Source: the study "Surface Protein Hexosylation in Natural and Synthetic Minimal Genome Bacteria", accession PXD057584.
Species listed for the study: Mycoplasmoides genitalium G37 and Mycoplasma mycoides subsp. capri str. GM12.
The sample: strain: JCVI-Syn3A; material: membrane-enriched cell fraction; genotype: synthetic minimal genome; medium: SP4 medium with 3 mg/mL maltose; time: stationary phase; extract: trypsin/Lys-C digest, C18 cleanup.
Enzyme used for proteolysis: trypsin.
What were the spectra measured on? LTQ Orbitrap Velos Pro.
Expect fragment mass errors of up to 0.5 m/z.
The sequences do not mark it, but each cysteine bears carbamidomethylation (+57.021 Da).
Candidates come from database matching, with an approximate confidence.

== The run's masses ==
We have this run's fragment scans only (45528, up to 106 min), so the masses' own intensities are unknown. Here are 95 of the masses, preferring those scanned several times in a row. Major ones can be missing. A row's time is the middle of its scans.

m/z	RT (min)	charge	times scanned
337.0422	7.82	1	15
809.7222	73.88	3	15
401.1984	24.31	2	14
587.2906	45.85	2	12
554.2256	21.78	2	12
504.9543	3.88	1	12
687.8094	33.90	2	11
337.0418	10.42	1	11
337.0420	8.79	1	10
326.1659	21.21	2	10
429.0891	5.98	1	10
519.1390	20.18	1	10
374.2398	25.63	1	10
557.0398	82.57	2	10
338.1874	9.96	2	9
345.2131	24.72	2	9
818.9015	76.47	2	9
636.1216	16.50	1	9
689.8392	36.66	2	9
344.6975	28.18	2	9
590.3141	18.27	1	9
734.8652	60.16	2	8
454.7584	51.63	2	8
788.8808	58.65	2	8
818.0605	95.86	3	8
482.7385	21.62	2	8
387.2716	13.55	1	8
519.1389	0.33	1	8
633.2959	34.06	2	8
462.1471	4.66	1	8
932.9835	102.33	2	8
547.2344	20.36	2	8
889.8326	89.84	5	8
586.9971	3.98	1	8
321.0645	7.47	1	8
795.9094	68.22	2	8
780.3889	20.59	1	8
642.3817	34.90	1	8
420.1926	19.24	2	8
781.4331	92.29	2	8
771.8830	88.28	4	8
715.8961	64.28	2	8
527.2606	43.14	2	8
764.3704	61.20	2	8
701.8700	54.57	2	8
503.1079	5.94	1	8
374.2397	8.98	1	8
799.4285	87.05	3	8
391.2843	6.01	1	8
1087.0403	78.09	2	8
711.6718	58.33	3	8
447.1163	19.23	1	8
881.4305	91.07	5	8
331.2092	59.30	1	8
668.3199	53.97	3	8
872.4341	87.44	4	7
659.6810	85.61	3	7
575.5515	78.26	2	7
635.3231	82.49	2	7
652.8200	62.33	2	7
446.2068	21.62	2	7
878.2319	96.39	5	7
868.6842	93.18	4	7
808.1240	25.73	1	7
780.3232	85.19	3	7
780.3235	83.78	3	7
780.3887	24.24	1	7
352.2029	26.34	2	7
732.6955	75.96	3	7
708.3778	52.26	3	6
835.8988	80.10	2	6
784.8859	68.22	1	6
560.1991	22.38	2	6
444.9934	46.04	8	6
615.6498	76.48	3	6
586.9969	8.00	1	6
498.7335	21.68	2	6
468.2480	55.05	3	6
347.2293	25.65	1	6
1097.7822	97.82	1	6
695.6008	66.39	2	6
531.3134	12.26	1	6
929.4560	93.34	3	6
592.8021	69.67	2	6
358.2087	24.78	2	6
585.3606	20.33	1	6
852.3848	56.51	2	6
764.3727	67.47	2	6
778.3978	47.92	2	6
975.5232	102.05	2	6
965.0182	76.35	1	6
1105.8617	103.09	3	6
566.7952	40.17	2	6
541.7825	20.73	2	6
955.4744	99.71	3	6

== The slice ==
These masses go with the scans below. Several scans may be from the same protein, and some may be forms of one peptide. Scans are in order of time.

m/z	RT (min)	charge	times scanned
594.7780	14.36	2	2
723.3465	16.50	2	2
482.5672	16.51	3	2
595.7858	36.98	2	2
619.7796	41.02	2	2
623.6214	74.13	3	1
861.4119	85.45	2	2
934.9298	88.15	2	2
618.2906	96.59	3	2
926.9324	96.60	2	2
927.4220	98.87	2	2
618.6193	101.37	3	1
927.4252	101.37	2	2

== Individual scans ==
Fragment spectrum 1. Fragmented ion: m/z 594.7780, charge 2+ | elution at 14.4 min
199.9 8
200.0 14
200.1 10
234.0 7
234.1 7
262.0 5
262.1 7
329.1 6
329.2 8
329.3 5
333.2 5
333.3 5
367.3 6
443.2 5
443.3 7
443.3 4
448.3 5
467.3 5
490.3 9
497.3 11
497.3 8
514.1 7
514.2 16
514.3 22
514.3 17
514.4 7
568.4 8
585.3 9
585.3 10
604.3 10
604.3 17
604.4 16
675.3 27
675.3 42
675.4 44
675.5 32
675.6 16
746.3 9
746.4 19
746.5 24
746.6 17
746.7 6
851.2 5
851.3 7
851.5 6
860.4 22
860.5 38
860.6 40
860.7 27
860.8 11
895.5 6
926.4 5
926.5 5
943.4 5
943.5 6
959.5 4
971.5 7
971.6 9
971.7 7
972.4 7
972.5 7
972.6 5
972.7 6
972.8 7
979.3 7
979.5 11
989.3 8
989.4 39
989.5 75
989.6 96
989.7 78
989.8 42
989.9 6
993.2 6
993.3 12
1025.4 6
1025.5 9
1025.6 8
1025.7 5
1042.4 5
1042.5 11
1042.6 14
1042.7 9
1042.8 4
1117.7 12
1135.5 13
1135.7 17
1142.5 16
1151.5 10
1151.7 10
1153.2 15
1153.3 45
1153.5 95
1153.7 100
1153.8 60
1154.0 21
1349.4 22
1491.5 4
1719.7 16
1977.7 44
What each peak is: y4 490.3; y5 604.3; y6 675.4; y7 746.5; y8 860.6; y9 989.6; y10 1117.7; b2 200.0; b3 329.2; b4 443.3; b5 514.3; b6 585.3; b9 943.5; b10 1042.6; y9-H2O 971.6; b5-NH3 497.3; b6-NH3 568.4; b9-NH3 926.5; b10-NH3 1025.5
Plausible peptides:
1. AQENAANDEVK (0.90)

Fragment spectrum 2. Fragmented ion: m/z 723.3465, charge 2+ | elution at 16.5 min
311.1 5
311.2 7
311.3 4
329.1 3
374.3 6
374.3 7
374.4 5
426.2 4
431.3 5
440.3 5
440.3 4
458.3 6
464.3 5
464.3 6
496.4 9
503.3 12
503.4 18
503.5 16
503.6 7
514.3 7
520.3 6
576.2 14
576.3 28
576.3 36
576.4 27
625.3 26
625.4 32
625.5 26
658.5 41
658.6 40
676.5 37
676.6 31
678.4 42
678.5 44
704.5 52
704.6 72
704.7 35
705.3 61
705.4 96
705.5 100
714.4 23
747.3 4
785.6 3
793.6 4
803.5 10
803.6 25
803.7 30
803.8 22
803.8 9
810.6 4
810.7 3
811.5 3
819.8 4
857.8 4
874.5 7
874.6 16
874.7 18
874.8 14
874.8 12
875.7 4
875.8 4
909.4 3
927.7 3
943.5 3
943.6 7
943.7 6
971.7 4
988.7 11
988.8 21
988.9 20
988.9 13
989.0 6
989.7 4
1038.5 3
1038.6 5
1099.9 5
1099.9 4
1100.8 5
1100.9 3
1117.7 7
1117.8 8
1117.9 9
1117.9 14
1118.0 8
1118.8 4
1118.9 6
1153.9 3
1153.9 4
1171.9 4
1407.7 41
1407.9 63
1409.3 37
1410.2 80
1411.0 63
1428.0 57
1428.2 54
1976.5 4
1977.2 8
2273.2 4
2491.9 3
What each peak is: y3 374.3; y4 503.4; y7 803.7; y8 874.7; y9 988.8; y10 1117.7; y12++ 658.6; b3 329.1; b4 458.3; b9 943.6; y7-H2O 785.6; b3-H2O 311.2; b4-H2O 440.3; b6-H2O 625.3
Plausible peptides:
1. EAQENAANDEVKK (0.90)

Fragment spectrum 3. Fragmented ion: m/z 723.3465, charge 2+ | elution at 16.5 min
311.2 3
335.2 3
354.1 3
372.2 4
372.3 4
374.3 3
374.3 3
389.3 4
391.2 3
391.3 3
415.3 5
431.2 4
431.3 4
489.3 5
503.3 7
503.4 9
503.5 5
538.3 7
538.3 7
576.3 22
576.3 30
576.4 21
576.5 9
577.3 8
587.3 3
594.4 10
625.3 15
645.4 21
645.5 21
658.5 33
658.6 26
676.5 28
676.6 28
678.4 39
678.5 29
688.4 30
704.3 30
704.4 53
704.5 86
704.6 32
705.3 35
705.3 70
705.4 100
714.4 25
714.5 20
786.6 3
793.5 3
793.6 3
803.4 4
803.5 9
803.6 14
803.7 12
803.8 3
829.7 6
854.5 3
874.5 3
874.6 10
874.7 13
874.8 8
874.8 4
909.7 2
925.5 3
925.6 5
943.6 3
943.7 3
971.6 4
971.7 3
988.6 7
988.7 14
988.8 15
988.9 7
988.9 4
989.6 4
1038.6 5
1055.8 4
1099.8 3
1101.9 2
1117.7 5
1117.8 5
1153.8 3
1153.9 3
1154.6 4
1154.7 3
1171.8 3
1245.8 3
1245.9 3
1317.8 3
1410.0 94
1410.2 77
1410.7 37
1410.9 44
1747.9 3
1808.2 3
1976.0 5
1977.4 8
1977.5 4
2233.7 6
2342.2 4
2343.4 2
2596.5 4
Same precursor as scan 2 and at about the same time. Recurring here: scan 2's b9, y3, y4, y7, y8, y9, y10 and y12++.
What each peak is: y3 374.3; y4 503.4; y7 803.6; y8 874.7; y9 988.8; y10 1117.7; y11 1245.8; y12++ 658.6; b9 943.6; y9-NH3 971.6; b3-H2O 311.2; b6-H2O 625.3; b9-H2O 925.5; b11-NH3 1154.6; parent-H2O++ 714.5
Plausible peptides:
1. EAQENAANDEVKK (0.90)

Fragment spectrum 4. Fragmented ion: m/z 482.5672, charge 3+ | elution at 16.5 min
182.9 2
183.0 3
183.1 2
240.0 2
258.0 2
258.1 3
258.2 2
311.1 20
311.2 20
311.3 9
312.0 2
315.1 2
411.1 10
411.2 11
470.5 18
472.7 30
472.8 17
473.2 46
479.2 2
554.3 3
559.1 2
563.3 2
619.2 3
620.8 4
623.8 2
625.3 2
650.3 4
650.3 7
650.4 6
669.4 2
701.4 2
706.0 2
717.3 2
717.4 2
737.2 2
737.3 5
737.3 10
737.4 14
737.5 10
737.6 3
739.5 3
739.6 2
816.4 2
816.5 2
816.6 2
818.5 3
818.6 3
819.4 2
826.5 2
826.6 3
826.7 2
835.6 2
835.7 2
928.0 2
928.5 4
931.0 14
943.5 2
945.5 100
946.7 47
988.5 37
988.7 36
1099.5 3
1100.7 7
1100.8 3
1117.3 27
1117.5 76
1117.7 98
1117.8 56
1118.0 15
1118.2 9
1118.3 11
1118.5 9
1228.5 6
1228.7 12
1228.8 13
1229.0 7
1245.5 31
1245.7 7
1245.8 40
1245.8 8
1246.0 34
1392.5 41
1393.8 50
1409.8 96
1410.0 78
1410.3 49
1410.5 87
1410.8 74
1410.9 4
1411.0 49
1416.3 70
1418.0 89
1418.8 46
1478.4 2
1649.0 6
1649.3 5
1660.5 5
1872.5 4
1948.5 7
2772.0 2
The same neutral mass as scan 2, in a different charge state and at about the same time. Shared peaks include scan 2's b9, y9 and y10.
What each peak is: y9 988.5; y10 1117.7; y11 1245.8; y11++ 623.8; b9 943.5; b9++ 472.7; y2-NH3 258.2; y10-NH3 1100.7; y11-NH3 1228.7; b3-H2O 311.1; b5-H2O 554.3; b6-H2O 625.3
Plausible peptides:
1. EAQENAANDEVKK (0.90)

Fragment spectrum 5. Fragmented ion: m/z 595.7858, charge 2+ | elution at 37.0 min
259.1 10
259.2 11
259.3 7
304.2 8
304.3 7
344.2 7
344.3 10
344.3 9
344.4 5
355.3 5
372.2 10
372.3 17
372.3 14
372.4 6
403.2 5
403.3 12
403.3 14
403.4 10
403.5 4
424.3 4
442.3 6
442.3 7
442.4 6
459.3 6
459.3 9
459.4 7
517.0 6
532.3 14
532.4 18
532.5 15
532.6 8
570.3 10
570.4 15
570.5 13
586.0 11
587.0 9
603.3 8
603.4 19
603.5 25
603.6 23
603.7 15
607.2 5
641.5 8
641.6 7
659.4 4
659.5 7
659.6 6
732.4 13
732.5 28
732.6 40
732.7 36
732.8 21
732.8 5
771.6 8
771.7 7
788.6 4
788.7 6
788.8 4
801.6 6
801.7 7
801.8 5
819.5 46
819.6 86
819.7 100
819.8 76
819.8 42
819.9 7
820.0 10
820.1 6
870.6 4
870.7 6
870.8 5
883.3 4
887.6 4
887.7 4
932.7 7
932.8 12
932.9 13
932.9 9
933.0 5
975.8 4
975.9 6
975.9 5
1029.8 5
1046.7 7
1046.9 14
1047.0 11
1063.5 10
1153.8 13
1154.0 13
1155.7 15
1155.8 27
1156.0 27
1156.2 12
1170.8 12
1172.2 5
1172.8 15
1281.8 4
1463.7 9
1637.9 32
What each peak is: y2 304.3; y3 403.3; y4 532.4; y5 603.5; y6 732.6; y7 819.7; y8 932.9; y9 1046.9; b3 259.2; b4 372.3; b5 459.3; b7 659.5; b8 788.7; b9 887.7; y7-H2O 801.7; y9-NH3 1029.8; b4-NH3 355.3; b5-NH3 442.3; b6-H2O 570.4; b7-H2O 641.5; b8-NH3 771.6; b9-NH3 870.7; a4 344.3
Plausible peptides:
1. SGNLSEAEVER (0.90)

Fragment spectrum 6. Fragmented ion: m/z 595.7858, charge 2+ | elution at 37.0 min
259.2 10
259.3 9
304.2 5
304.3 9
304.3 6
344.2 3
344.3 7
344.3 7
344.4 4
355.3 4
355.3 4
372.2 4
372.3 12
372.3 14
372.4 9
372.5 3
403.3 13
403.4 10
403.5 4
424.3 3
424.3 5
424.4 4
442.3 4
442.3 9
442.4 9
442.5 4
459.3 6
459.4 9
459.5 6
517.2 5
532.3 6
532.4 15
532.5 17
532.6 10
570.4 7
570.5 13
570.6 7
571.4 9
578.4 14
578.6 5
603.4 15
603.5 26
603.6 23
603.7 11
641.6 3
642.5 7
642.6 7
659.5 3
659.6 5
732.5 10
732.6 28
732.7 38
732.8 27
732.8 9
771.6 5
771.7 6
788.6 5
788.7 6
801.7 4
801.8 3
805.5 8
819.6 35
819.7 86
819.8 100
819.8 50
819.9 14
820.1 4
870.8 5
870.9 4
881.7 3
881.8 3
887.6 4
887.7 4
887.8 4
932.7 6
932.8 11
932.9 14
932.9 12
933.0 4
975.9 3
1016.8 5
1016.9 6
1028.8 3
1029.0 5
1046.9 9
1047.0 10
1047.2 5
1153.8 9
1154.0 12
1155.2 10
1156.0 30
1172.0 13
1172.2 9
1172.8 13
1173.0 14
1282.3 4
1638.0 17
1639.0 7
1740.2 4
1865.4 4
Same precursor as scan 5 and at about the same time. The peaks in common include scan 5's y2, y3, y4, y5, y6, y7, y8 and y9.
What each peak is: y2 304.3; y3 403.3; y4 532.5; y5 603.5; y6 732.7; y7 819.8; y8 932.9; y9 1046.9; b3 259.2; b4 372.3; b5 459.4; b7 659.6; b8 788.7; b9 887.8; b10 1016.9; y7-H2O 801.7; y9-H2O 1028.8; b4-NH3 355.3; b5-NH3 442.4; b6-H2O 570.5; b7-H2O 641.6; b7-NH3 642.5; b8-NH3 771.7; a4 344.3
Plausible peptides:
1. SGNLSEAEVER (0.90)

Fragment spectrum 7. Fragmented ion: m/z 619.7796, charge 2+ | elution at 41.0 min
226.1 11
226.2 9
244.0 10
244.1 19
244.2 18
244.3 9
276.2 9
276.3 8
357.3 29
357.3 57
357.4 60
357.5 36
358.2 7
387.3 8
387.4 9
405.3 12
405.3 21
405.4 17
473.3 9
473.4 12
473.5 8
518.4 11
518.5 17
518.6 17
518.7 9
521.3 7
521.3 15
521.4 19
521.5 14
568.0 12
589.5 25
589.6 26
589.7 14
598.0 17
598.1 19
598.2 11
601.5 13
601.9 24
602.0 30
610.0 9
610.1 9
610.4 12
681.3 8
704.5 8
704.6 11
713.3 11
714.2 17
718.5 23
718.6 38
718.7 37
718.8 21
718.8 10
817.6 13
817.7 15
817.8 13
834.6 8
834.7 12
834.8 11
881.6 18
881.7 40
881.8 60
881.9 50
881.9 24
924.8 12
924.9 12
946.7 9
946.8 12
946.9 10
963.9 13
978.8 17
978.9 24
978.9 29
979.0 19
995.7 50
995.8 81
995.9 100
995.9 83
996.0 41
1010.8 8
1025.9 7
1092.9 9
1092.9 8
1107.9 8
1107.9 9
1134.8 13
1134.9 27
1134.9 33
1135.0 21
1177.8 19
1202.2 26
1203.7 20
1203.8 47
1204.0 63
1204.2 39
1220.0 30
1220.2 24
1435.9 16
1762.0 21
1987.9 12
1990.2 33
What each peak is: y2 276.3; y3 405.3; y4 518.5; y5 589.6; y6 718.6; y7 881.8; y8 995.9; b2 244.2; b4 521.4; b7 834.7; b8 963.9; b9 1092.9; y3-H2O 387.4; y8-NH3 978.8; y9-NH3 1107.9; b2-H2O 226.2; b6-NH3 704.6; b7-NH3 817.7; b8-NH3 946.8
Plausible peptides:
1. NENYEALEQ[Deamidated]K (0.90)

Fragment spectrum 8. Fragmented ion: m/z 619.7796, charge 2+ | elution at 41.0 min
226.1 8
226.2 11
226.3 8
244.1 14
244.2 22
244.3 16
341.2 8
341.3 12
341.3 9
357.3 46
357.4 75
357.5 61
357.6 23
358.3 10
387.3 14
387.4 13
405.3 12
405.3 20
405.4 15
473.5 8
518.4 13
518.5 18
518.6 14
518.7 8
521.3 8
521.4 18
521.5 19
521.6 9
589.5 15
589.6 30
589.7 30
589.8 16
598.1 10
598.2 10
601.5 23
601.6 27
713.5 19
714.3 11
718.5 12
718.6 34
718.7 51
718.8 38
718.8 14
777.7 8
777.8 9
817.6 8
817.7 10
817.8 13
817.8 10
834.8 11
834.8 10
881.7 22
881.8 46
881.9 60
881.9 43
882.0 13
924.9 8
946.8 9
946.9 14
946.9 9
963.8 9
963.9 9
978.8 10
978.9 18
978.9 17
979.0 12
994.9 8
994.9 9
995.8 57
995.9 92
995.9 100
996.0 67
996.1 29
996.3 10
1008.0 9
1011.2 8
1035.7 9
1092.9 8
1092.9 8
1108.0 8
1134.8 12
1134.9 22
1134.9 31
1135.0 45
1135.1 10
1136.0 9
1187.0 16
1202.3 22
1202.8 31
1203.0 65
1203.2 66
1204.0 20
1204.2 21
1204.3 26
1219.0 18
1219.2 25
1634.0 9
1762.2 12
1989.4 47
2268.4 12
Same precursor as scan 7 and at about the same time. Recurring here: that scan's b8, b9, y3, y4, y5, y6, y7 and y8.
What each peak is: y3 405.3; y4 518.5; y5 589.7; y6 718.7; y7 881.9; y8 995.9; b2 244.2; b4 521.5; b7 834.8; b8 963.9; b9 1092.9; y3-H2O 387.4; y8-NH3 978.9; b2-H2O 226.3; b3-NH3 341.3; b7-NH3 817.8; b8-NH3 946.8
Plausible peptides:
1. NENYEALEQ[Deamidated]K (0.90)

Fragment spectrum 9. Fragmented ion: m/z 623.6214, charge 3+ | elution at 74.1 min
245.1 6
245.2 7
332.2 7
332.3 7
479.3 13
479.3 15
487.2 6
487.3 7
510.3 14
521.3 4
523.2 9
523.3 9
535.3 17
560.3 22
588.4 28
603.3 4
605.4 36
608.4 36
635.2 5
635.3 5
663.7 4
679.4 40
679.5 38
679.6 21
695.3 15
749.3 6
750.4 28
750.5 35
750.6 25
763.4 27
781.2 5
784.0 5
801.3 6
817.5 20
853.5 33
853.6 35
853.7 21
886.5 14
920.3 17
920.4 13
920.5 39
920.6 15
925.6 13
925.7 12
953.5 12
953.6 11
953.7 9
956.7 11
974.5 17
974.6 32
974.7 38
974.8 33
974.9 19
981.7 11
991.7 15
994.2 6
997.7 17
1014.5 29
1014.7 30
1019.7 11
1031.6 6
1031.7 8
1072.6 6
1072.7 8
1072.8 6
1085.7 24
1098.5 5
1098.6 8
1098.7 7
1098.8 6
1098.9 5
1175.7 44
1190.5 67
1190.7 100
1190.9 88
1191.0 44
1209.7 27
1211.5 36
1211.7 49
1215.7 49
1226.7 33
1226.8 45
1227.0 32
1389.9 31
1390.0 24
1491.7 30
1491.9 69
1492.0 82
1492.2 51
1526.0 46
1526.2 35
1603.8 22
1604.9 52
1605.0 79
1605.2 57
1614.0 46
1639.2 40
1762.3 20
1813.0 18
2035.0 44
What each peak is: y4 479.3; y5 608.4; y6 679.4; y7 750.5; b3 332.2; b8 920.5; b9 991.7; b10++ 560.3; b11 1190.7; b9-NH3 974.5; b9-H2O++ 487.3
Plausible peptides:
1. MAELEQAM[Oxidation]AQAAEFANK (0.75)
2. M[Oxidation]AELEQAMAQAAEFANK (0.15)
The site of the modification is ambiguous.

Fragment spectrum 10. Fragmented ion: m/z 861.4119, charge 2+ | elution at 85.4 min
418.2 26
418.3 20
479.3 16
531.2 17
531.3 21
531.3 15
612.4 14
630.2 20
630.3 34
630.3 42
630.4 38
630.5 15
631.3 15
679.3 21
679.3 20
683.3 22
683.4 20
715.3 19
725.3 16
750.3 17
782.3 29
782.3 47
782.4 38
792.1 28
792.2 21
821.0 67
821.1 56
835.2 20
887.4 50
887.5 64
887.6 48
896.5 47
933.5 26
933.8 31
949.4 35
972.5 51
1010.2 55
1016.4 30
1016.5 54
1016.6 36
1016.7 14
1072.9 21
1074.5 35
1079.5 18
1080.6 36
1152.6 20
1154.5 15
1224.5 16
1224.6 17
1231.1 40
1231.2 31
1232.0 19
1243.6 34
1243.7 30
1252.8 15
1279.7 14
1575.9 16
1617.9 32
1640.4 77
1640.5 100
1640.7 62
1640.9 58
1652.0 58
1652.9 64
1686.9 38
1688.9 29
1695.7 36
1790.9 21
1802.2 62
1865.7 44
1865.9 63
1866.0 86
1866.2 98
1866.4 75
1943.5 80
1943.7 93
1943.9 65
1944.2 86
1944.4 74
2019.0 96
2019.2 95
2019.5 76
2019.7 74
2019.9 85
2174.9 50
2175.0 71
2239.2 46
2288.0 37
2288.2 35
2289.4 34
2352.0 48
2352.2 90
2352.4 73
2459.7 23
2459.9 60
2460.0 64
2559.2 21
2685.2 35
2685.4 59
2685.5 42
What each peak is: y4 479.3; y6 679.3; y7 750.3; y9 949.4; y10 1080.6; y12 1279.7; b9 972.5; b12 1243.6; b15 1575.9
Plausible peptides:
1. AELEQAMAQAAEFANK (0.65)

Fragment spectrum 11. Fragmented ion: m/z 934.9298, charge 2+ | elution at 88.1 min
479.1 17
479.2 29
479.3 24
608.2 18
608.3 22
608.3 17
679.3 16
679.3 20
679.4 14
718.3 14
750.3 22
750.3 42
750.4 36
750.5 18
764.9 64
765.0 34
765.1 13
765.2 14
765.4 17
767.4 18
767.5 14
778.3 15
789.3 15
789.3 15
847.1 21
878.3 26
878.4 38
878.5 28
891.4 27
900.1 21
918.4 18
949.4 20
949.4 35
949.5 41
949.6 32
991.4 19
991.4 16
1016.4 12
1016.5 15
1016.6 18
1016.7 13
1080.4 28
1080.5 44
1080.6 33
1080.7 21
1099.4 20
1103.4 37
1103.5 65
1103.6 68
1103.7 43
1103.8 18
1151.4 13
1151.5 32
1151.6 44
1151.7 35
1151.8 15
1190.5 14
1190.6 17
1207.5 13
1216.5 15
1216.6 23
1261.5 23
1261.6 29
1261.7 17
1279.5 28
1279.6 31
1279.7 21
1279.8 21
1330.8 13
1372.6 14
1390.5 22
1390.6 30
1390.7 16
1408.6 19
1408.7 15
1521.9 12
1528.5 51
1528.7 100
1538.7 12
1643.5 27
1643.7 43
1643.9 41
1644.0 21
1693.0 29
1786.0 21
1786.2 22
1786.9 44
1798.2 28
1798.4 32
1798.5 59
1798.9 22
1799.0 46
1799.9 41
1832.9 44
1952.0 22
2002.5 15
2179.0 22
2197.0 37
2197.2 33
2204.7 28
What each peak is: y4 479.2; y5 608.3; y6 679.3; y7 750.3; y8 878.4; y9 949.5; y10 1080.5; y11 1151.6; y12 1279.6; y13 1408.6; y14 1521.9; b6 718.3; b7 789.3; b9 991.4; b11 1190.6; b12 1261.6; b13 1390.6; b13-H2O 1372.6
Plausible peptides:
1. M[Oxidation]AELEQAMAQAAEFANK (0.90)

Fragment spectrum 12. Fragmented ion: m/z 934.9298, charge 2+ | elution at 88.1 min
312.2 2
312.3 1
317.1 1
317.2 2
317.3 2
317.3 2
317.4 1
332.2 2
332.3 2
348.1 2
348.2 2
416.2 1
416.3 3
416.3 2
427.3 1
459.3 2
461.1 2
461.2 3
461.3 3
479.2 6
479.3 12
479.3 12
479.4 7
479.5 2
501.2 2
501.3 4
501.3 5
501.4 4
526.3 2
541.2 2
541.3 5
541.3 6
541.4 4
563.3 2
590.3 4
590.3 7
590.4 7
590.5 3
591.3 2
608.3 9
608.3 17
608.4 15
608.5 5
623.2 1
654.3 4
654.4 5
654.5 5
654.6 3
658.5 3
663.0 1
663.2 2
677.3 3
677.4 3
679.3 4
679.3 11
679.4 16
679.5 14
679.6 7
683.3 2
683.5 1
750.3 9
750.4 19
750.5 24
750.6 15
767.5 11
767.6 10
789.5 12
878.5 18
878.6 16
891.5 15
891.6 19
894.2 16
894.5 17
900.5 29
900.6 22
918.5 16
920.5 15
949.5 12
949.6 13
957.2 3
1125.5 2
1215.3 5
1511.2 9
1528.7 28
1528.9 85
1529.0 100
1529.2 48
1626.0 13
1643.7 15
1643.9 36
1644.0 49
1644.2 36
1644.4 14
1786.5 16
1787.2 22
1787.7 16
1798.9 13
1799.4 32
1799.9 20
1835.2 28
The same precursor as scan 11 and at about the same time. Shared peaks include scan 11's b7, y4, y5, y6, y7, y8 and y9.
What each peak is: y3 332.2; y4 479.3; y5 608.3; y6 679.4; y7 750.5; y8 878.5; y9 949.6; b3 348.1; b4 461.3; b5 590.3; b7 789.5; b8 920.5
Plausible peptides:
1. M[Oxidation]AELEQAMAQAAEFANK (0.90)

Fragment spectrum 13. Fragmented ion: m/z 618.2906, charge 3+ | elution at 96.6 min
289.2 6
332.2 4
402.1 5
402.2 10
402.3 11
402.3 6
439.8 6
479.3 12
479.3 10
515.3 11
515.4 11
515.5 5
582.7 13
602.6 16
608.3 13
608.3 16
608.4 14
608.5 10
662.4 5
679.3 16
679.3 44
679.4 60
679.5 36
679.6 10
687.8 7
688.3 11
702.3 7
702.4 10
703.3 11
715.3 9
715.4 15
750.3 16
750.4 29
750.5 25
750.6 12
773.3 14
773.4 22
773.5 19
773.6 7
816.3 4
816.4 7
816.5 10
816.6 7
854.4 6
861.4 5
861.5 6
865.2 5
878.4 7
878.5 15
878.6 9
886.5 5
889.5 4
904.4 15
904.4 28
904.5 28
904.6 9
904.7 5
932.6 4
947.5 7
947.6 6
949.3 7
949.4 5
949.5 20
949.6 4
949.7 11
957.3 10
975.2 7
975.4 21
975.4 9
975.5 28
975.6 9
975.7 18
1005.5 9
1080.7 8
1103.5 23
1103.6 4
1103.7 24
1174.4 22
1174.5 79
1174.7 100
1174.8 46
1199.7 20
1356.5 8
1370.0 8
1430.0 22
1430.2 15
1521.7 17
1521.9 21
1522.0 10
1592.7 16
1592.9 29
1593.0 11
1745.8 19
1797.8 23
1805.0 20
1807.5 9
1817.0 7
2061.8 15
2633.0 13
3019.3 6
Relative to scan 11, this peptide measures about 16.00 Da lighter. The peaks in common include scan 11's y4, y5, y6, y7, y8, y9, y10 and y14. Shifted by that mass: scan 11's b6 to 702.4, b7 to 773.4, b9 to 975.5, b11 to 1174.7.
What each peak is: y4 479.3; y5 608.3; y6 679.4; y7 750.4; y8 878.5; y8++ 439.8; y9 949.5; y10 1080.7; y14 1522.0; b6 702.4; b7 773.4; b8 904.4; b9 975.5; b10 1103.7; b11 1174.7; b13++ 687.8; b15 1592.9; y6-NH3 662.4; y9-NH3 932.6; b8-H2O 886.5
Plausible peptides:
1. MAELEQAMAQAAEFANK (0.99)

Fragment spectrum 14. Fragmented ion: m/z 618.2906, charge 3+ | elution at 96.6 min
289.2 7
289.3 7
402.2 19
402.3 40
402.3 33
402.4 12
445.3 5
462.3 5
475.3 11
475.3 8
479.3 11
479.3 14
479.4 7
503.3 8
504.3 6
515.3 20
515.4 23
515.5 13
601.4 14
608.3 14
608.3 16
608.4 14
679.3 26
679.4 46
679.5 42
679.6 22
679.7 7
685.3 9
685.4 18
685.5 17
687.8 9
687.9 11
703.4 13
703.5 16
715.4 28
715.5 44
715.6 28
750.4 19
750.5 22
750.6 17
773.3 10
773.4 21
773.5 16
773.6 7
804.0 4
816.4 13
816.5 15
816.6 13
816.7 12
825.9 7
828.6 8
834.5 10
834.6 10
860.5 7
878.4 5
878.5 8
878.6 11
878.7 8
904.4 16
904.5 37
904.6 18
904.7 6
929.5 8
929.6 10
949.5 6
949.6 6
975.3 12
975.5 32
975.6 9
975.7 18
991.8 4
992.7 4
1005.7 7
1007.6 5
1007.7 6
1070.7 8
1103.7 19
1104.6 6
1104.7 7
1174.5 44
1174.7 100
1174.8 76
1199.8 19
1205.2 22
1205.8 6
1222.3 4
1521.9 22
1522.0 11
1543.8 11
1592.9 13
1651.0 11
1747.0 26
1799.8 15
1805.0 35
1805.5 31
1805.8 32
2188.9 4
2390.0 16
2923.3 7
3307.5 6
Same precursor as scan 13 and at about the same time. Recurring here: that scan's b13++, b15, y4, y5, y6, y7, y8 and y9.
What each peak is: y4 479.3; y5 608.3; y6 679.4; y7 750.5; y8 878.6; y9 949.5; y9++ 475.3; y15 1651.0; y15++ 825.9; b4 445.3; b7 773.4; b8 904.5; b9 975.5; b10 1103.7; b11 1174.7; b13++ 687.9; b15 1592.9; y4-NH3 462.3; y8-H2O 860.5; b6-NH3 685.4; y14 or b14 1521.9; b10 isotope 1104.6
Plausible peptides:
1. MAELEQAMAQAAEFANK (0.90)

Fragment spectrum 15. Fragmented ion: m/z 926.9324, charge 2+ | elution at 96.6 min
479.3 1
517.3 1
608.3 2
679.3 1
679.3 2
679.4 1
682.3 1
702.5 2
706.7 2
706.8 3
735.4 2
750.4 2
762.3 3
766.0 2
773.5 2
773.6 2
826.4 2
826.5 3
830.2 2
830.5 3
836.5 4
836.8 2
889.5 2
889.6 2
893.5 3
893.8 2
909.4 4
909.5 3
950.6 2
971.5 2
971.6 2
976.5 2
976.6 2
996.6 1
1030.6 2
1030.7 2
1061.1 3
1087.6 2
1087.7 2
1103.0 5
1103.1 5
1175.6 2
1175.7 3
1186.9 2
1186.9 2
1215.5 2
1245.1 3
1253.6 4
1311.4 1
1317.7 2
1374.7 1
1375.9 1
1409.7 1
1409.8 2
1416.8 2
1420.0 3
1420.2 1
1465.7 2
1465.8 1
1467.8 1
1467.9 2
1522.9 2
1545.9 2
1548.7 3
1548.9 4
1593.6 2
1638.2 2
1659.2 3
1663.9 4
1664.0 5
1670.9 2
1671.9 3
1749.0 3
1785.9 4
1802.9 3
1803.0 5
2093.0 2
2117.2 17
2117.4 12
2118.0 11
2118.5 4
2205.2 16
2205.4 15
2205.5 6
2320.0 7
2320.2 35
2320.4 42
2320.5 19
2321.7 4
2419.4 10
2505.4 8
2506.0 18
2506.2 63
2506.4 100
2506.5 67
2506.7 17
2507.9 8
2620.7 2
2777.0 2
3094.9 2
Same neutral mass as scan 13, in a different charge state and at about the same time. Recurring here: scan 13's b7, y4, y5, y6 and y7.
What each peak is: y4 479.3; y5 608.3; y6 679.3; y7 750.4; b7 773.5; b13 1374.7
Plausible peptides:
1. MAELEQAMAQAAEFANK (0.90)

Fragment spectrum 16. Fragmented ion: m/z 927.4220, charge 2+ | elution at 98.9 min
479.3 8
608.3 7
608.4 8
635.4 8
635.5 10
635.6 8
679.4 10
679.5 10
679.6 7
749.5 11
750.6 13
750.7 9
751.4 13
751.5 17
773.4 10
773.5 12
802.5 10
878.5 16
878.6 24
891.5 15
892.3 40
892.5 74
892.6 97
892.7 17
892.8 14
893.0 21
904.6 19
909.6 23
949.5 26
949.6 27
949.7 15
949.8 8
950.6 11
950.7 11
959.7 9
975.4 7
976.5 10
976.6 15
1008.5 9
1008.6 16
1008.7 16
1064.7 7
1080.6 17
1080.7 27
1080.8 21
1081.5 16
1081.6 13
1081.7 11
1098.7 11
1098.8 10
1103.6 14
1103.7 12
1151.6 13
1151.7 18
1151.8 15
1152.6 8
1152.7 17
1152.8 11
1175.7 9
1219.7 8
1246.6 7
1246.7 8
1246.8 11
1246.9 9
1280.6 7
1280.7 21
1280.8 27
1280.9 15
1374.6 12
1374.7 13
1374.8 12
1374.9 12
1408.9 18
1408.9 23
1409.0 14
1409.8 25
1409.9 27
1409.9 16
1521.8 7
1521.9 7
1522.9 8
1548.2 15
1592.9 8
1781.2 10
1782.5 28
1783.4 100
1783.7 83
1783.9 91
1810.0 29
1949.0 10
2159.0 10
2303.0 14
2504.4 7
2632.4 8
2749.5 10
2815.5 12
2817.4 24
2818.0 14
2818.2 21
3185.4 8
What each peak is: y4 479.3; y5 608.4; y6 679.4; y7 750.6; y8 878.6; y9 949.6; y10 1080.7; y11 1151.7; y12 1280.8; y13 1409.9; y14 1522.9; b9 976.6; b11 1175.7; b12 1246.8
Plausible peptides:
1. MAELEQ[Deamidated]AMAQAAEFANK (0.30)
2. MAELEQAMAQ[Deamidated]AAEFANK (0.20)
3. MAELEQAMAQAAEFANK selected as M+1 (0.10)

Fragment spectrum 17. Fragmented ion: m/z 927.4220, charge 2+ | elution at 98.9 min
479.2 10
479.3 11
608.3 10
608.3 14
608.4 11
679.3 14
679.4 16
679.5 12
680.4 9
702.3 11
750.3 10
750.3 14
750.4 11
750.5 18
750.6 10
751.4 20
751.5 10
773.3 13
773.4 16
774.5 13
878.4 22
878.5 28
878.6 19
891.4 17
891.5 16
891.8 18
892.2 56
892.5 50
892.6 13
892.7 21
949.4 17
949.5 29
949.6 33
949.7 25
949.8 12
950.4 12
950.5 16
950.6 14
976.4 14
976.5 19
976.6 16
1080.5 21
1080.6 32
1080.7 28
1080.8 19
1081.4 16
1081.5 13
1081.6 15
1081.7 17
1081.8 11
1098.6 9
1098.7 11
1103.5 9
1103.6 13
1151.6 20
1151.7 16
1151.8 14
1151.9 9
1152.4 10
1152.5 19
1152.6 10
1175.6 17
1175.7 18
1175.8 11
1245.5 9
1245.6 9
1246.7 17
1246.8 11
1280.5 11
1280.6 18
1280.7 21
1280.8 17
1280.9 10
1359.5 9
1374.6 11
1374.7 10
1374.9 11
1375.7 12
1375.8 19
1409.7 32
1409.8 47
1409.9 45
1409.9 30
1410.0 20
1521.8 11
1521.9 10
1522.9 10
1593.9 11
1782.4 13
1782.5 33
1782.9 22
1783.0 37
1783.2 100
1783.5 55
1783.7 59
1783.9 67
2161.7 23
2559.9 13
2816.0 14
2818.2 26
What each peak is: y4 479.3; y5 608.3; y6 679.4; y7 750.5; y8 878.5; y9 949.6; y10 1080.6; y11 1151.6; y12 1280.7; y13 1409.8; b9 976.5; b11 1175.7; b12 1246.7; b13 1375.8; b15 1593.9
Plausible peptides:
1. MAELEQ[Deamidated]AMAQAAEFANK (0.35)

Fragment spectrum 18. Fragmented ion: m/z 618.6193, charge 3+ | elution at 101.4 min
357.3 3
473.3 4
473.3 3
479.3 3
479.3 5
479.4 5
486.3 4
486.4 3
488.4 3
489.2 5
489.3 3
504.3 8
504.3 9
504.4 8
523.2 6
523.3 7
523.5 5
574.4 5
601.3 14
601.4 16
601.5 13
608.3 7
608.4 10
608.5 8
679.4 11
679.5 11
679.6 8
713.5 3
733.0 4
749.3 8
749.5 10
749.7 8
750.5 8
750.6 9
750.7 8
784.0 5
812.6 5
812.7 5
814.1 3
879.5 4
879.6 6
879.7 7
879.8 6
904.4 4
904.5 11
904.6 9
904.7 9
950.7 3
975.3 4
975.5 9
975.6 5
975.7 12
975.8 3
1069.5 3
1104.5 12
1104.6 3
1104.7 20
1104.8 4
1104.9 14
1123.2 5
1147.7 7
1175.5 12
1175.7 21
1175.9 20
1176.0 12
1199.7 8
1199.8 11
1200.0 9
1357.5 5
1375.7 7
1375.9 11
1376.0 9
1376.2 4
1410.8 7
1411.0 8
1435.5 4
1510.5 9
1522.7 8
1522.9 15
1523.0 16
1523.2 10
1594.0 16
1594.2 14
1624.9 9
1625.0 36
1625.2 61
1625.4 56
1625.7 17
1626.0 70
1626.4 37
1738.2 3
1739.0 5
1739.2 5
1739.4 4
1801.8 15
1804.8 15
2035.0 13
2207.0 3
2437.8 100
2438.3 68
What each peak is: y5 608.4; y6 679.5; y8 879.7; y9 950.7; b5 574.4; b8 904.5; b9 975.7; b9++ 488.4; b10 1104.7; b11 1175.7; b13 1375.9; b15 1594.0; b14 or y14 1522.7
Plausible peptides:
1. MAELEQAMAQ[Deamidated]AAEFANK (0.35)

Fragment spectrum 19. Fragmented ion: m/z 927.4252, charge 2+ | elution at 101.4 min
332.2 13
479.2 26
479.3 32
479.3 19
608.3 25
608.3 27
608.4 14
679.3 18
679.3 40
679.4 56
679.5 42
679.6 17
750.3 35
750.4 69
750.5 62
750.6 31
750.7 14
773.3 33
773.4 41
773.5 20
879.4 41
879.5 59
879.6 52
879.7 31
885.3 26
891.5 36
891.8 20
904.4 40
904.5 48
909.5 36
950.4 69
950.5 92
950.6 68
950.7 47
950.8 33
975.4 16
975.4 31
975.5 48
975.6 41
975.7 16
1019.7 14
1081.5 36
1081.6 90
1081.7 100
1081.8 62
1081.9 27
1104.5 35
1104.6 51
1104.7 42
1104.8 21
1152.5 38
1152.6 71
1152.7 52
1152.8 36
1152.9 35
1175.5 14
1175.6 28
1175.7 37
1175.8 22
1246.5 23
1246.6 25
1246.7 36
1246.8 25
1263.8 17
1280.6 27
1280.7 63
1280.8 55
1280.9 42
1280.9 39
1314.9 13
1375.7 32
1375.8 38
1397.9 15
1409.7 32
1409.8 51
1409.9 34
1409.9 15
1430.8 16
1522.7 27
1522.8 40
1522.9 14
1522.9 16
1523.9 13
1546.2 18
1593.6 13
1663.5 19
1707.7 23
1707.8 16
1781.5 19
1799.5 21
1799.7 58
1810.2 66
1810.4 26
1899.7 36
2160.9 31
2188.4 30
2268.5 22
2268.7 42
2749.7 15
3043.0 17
Against scan 15, the neutral mass is about 0.99 Da heavier. The peaks in common include scan 15's b7, y4, y5, y6 and y7.
What each peak is: y4 479.3; y5 608.3; y6 679.4; y7 750.4; y8 879.5; y9 950.5; y10 1081.7; y11 1152.6; y12 1280.7; y13 1409.8; y14 1522.9; b3 332.2; b7 773.4; b8 904.5; b9 975.5; b10 1104.6; b11 1175.7; b12 1246.7; b13 1375.8; b14 1522.7; b16 1707.8; y12-NH3 1263.8; y14 isotope 1523.9
Plausible peptides:
1. MAELEQAMAQ[Deamidated]AAEFANK (0.90)

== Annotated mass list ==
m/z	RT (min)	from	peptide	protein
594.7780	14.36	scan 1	AQENAANDEVK	dnaK
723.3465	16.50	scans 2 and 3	EAQENAANDEVKK	dnaK
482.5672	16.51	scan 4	EAQENAANDEVKK	dnaK
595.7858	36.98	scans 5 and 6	SGNLSEAEVER	dnaK
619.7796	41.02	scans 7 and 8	NENYEALEQ[Deamidated]K	dnaK
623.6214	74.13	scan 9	MAELEQAM[Oxidation]AQAAEFANK (site uncertain)	dnaK
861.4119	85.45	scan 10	AELEQAMAQAAEFANK (uncertain)	dnaK, if the peptide is right
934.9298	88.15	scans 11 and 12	M[Oxidation]AELEQAMAQAAEFANK	dnaK
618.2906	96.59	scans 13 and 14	MAELEQAMAQAAEFANK	dnaK
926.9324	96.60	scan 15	MAELEQAMAQAAEFANK	dnaK
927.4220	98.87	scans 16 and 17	MAELEQ[Deamidated]AMAQAAEFANK (only a guess)	dnaK, if the peptide is right
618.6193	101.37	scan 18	MAELEQAMAQ[Deamidated]AAEFANK (only a guess)	dnaK, if the peptide is right
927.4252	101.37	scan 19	MAELEQAMAQ[Deamidated]AAEFANK	dnaK

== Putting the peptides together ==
- Scans 1, 2, 3, 4, 5, 6, 7, 8, 9, 11, 12, 13, 14, 15 and 19: 5 peptides of Chaperone protein DnaK (dnaK, Q6MT06, Mycoplasma mycoides). These scans cover residues 476-486, 490-502 and 550-576 of its 591 residues. Scans 10, 16, 17 and 18 may belong here too.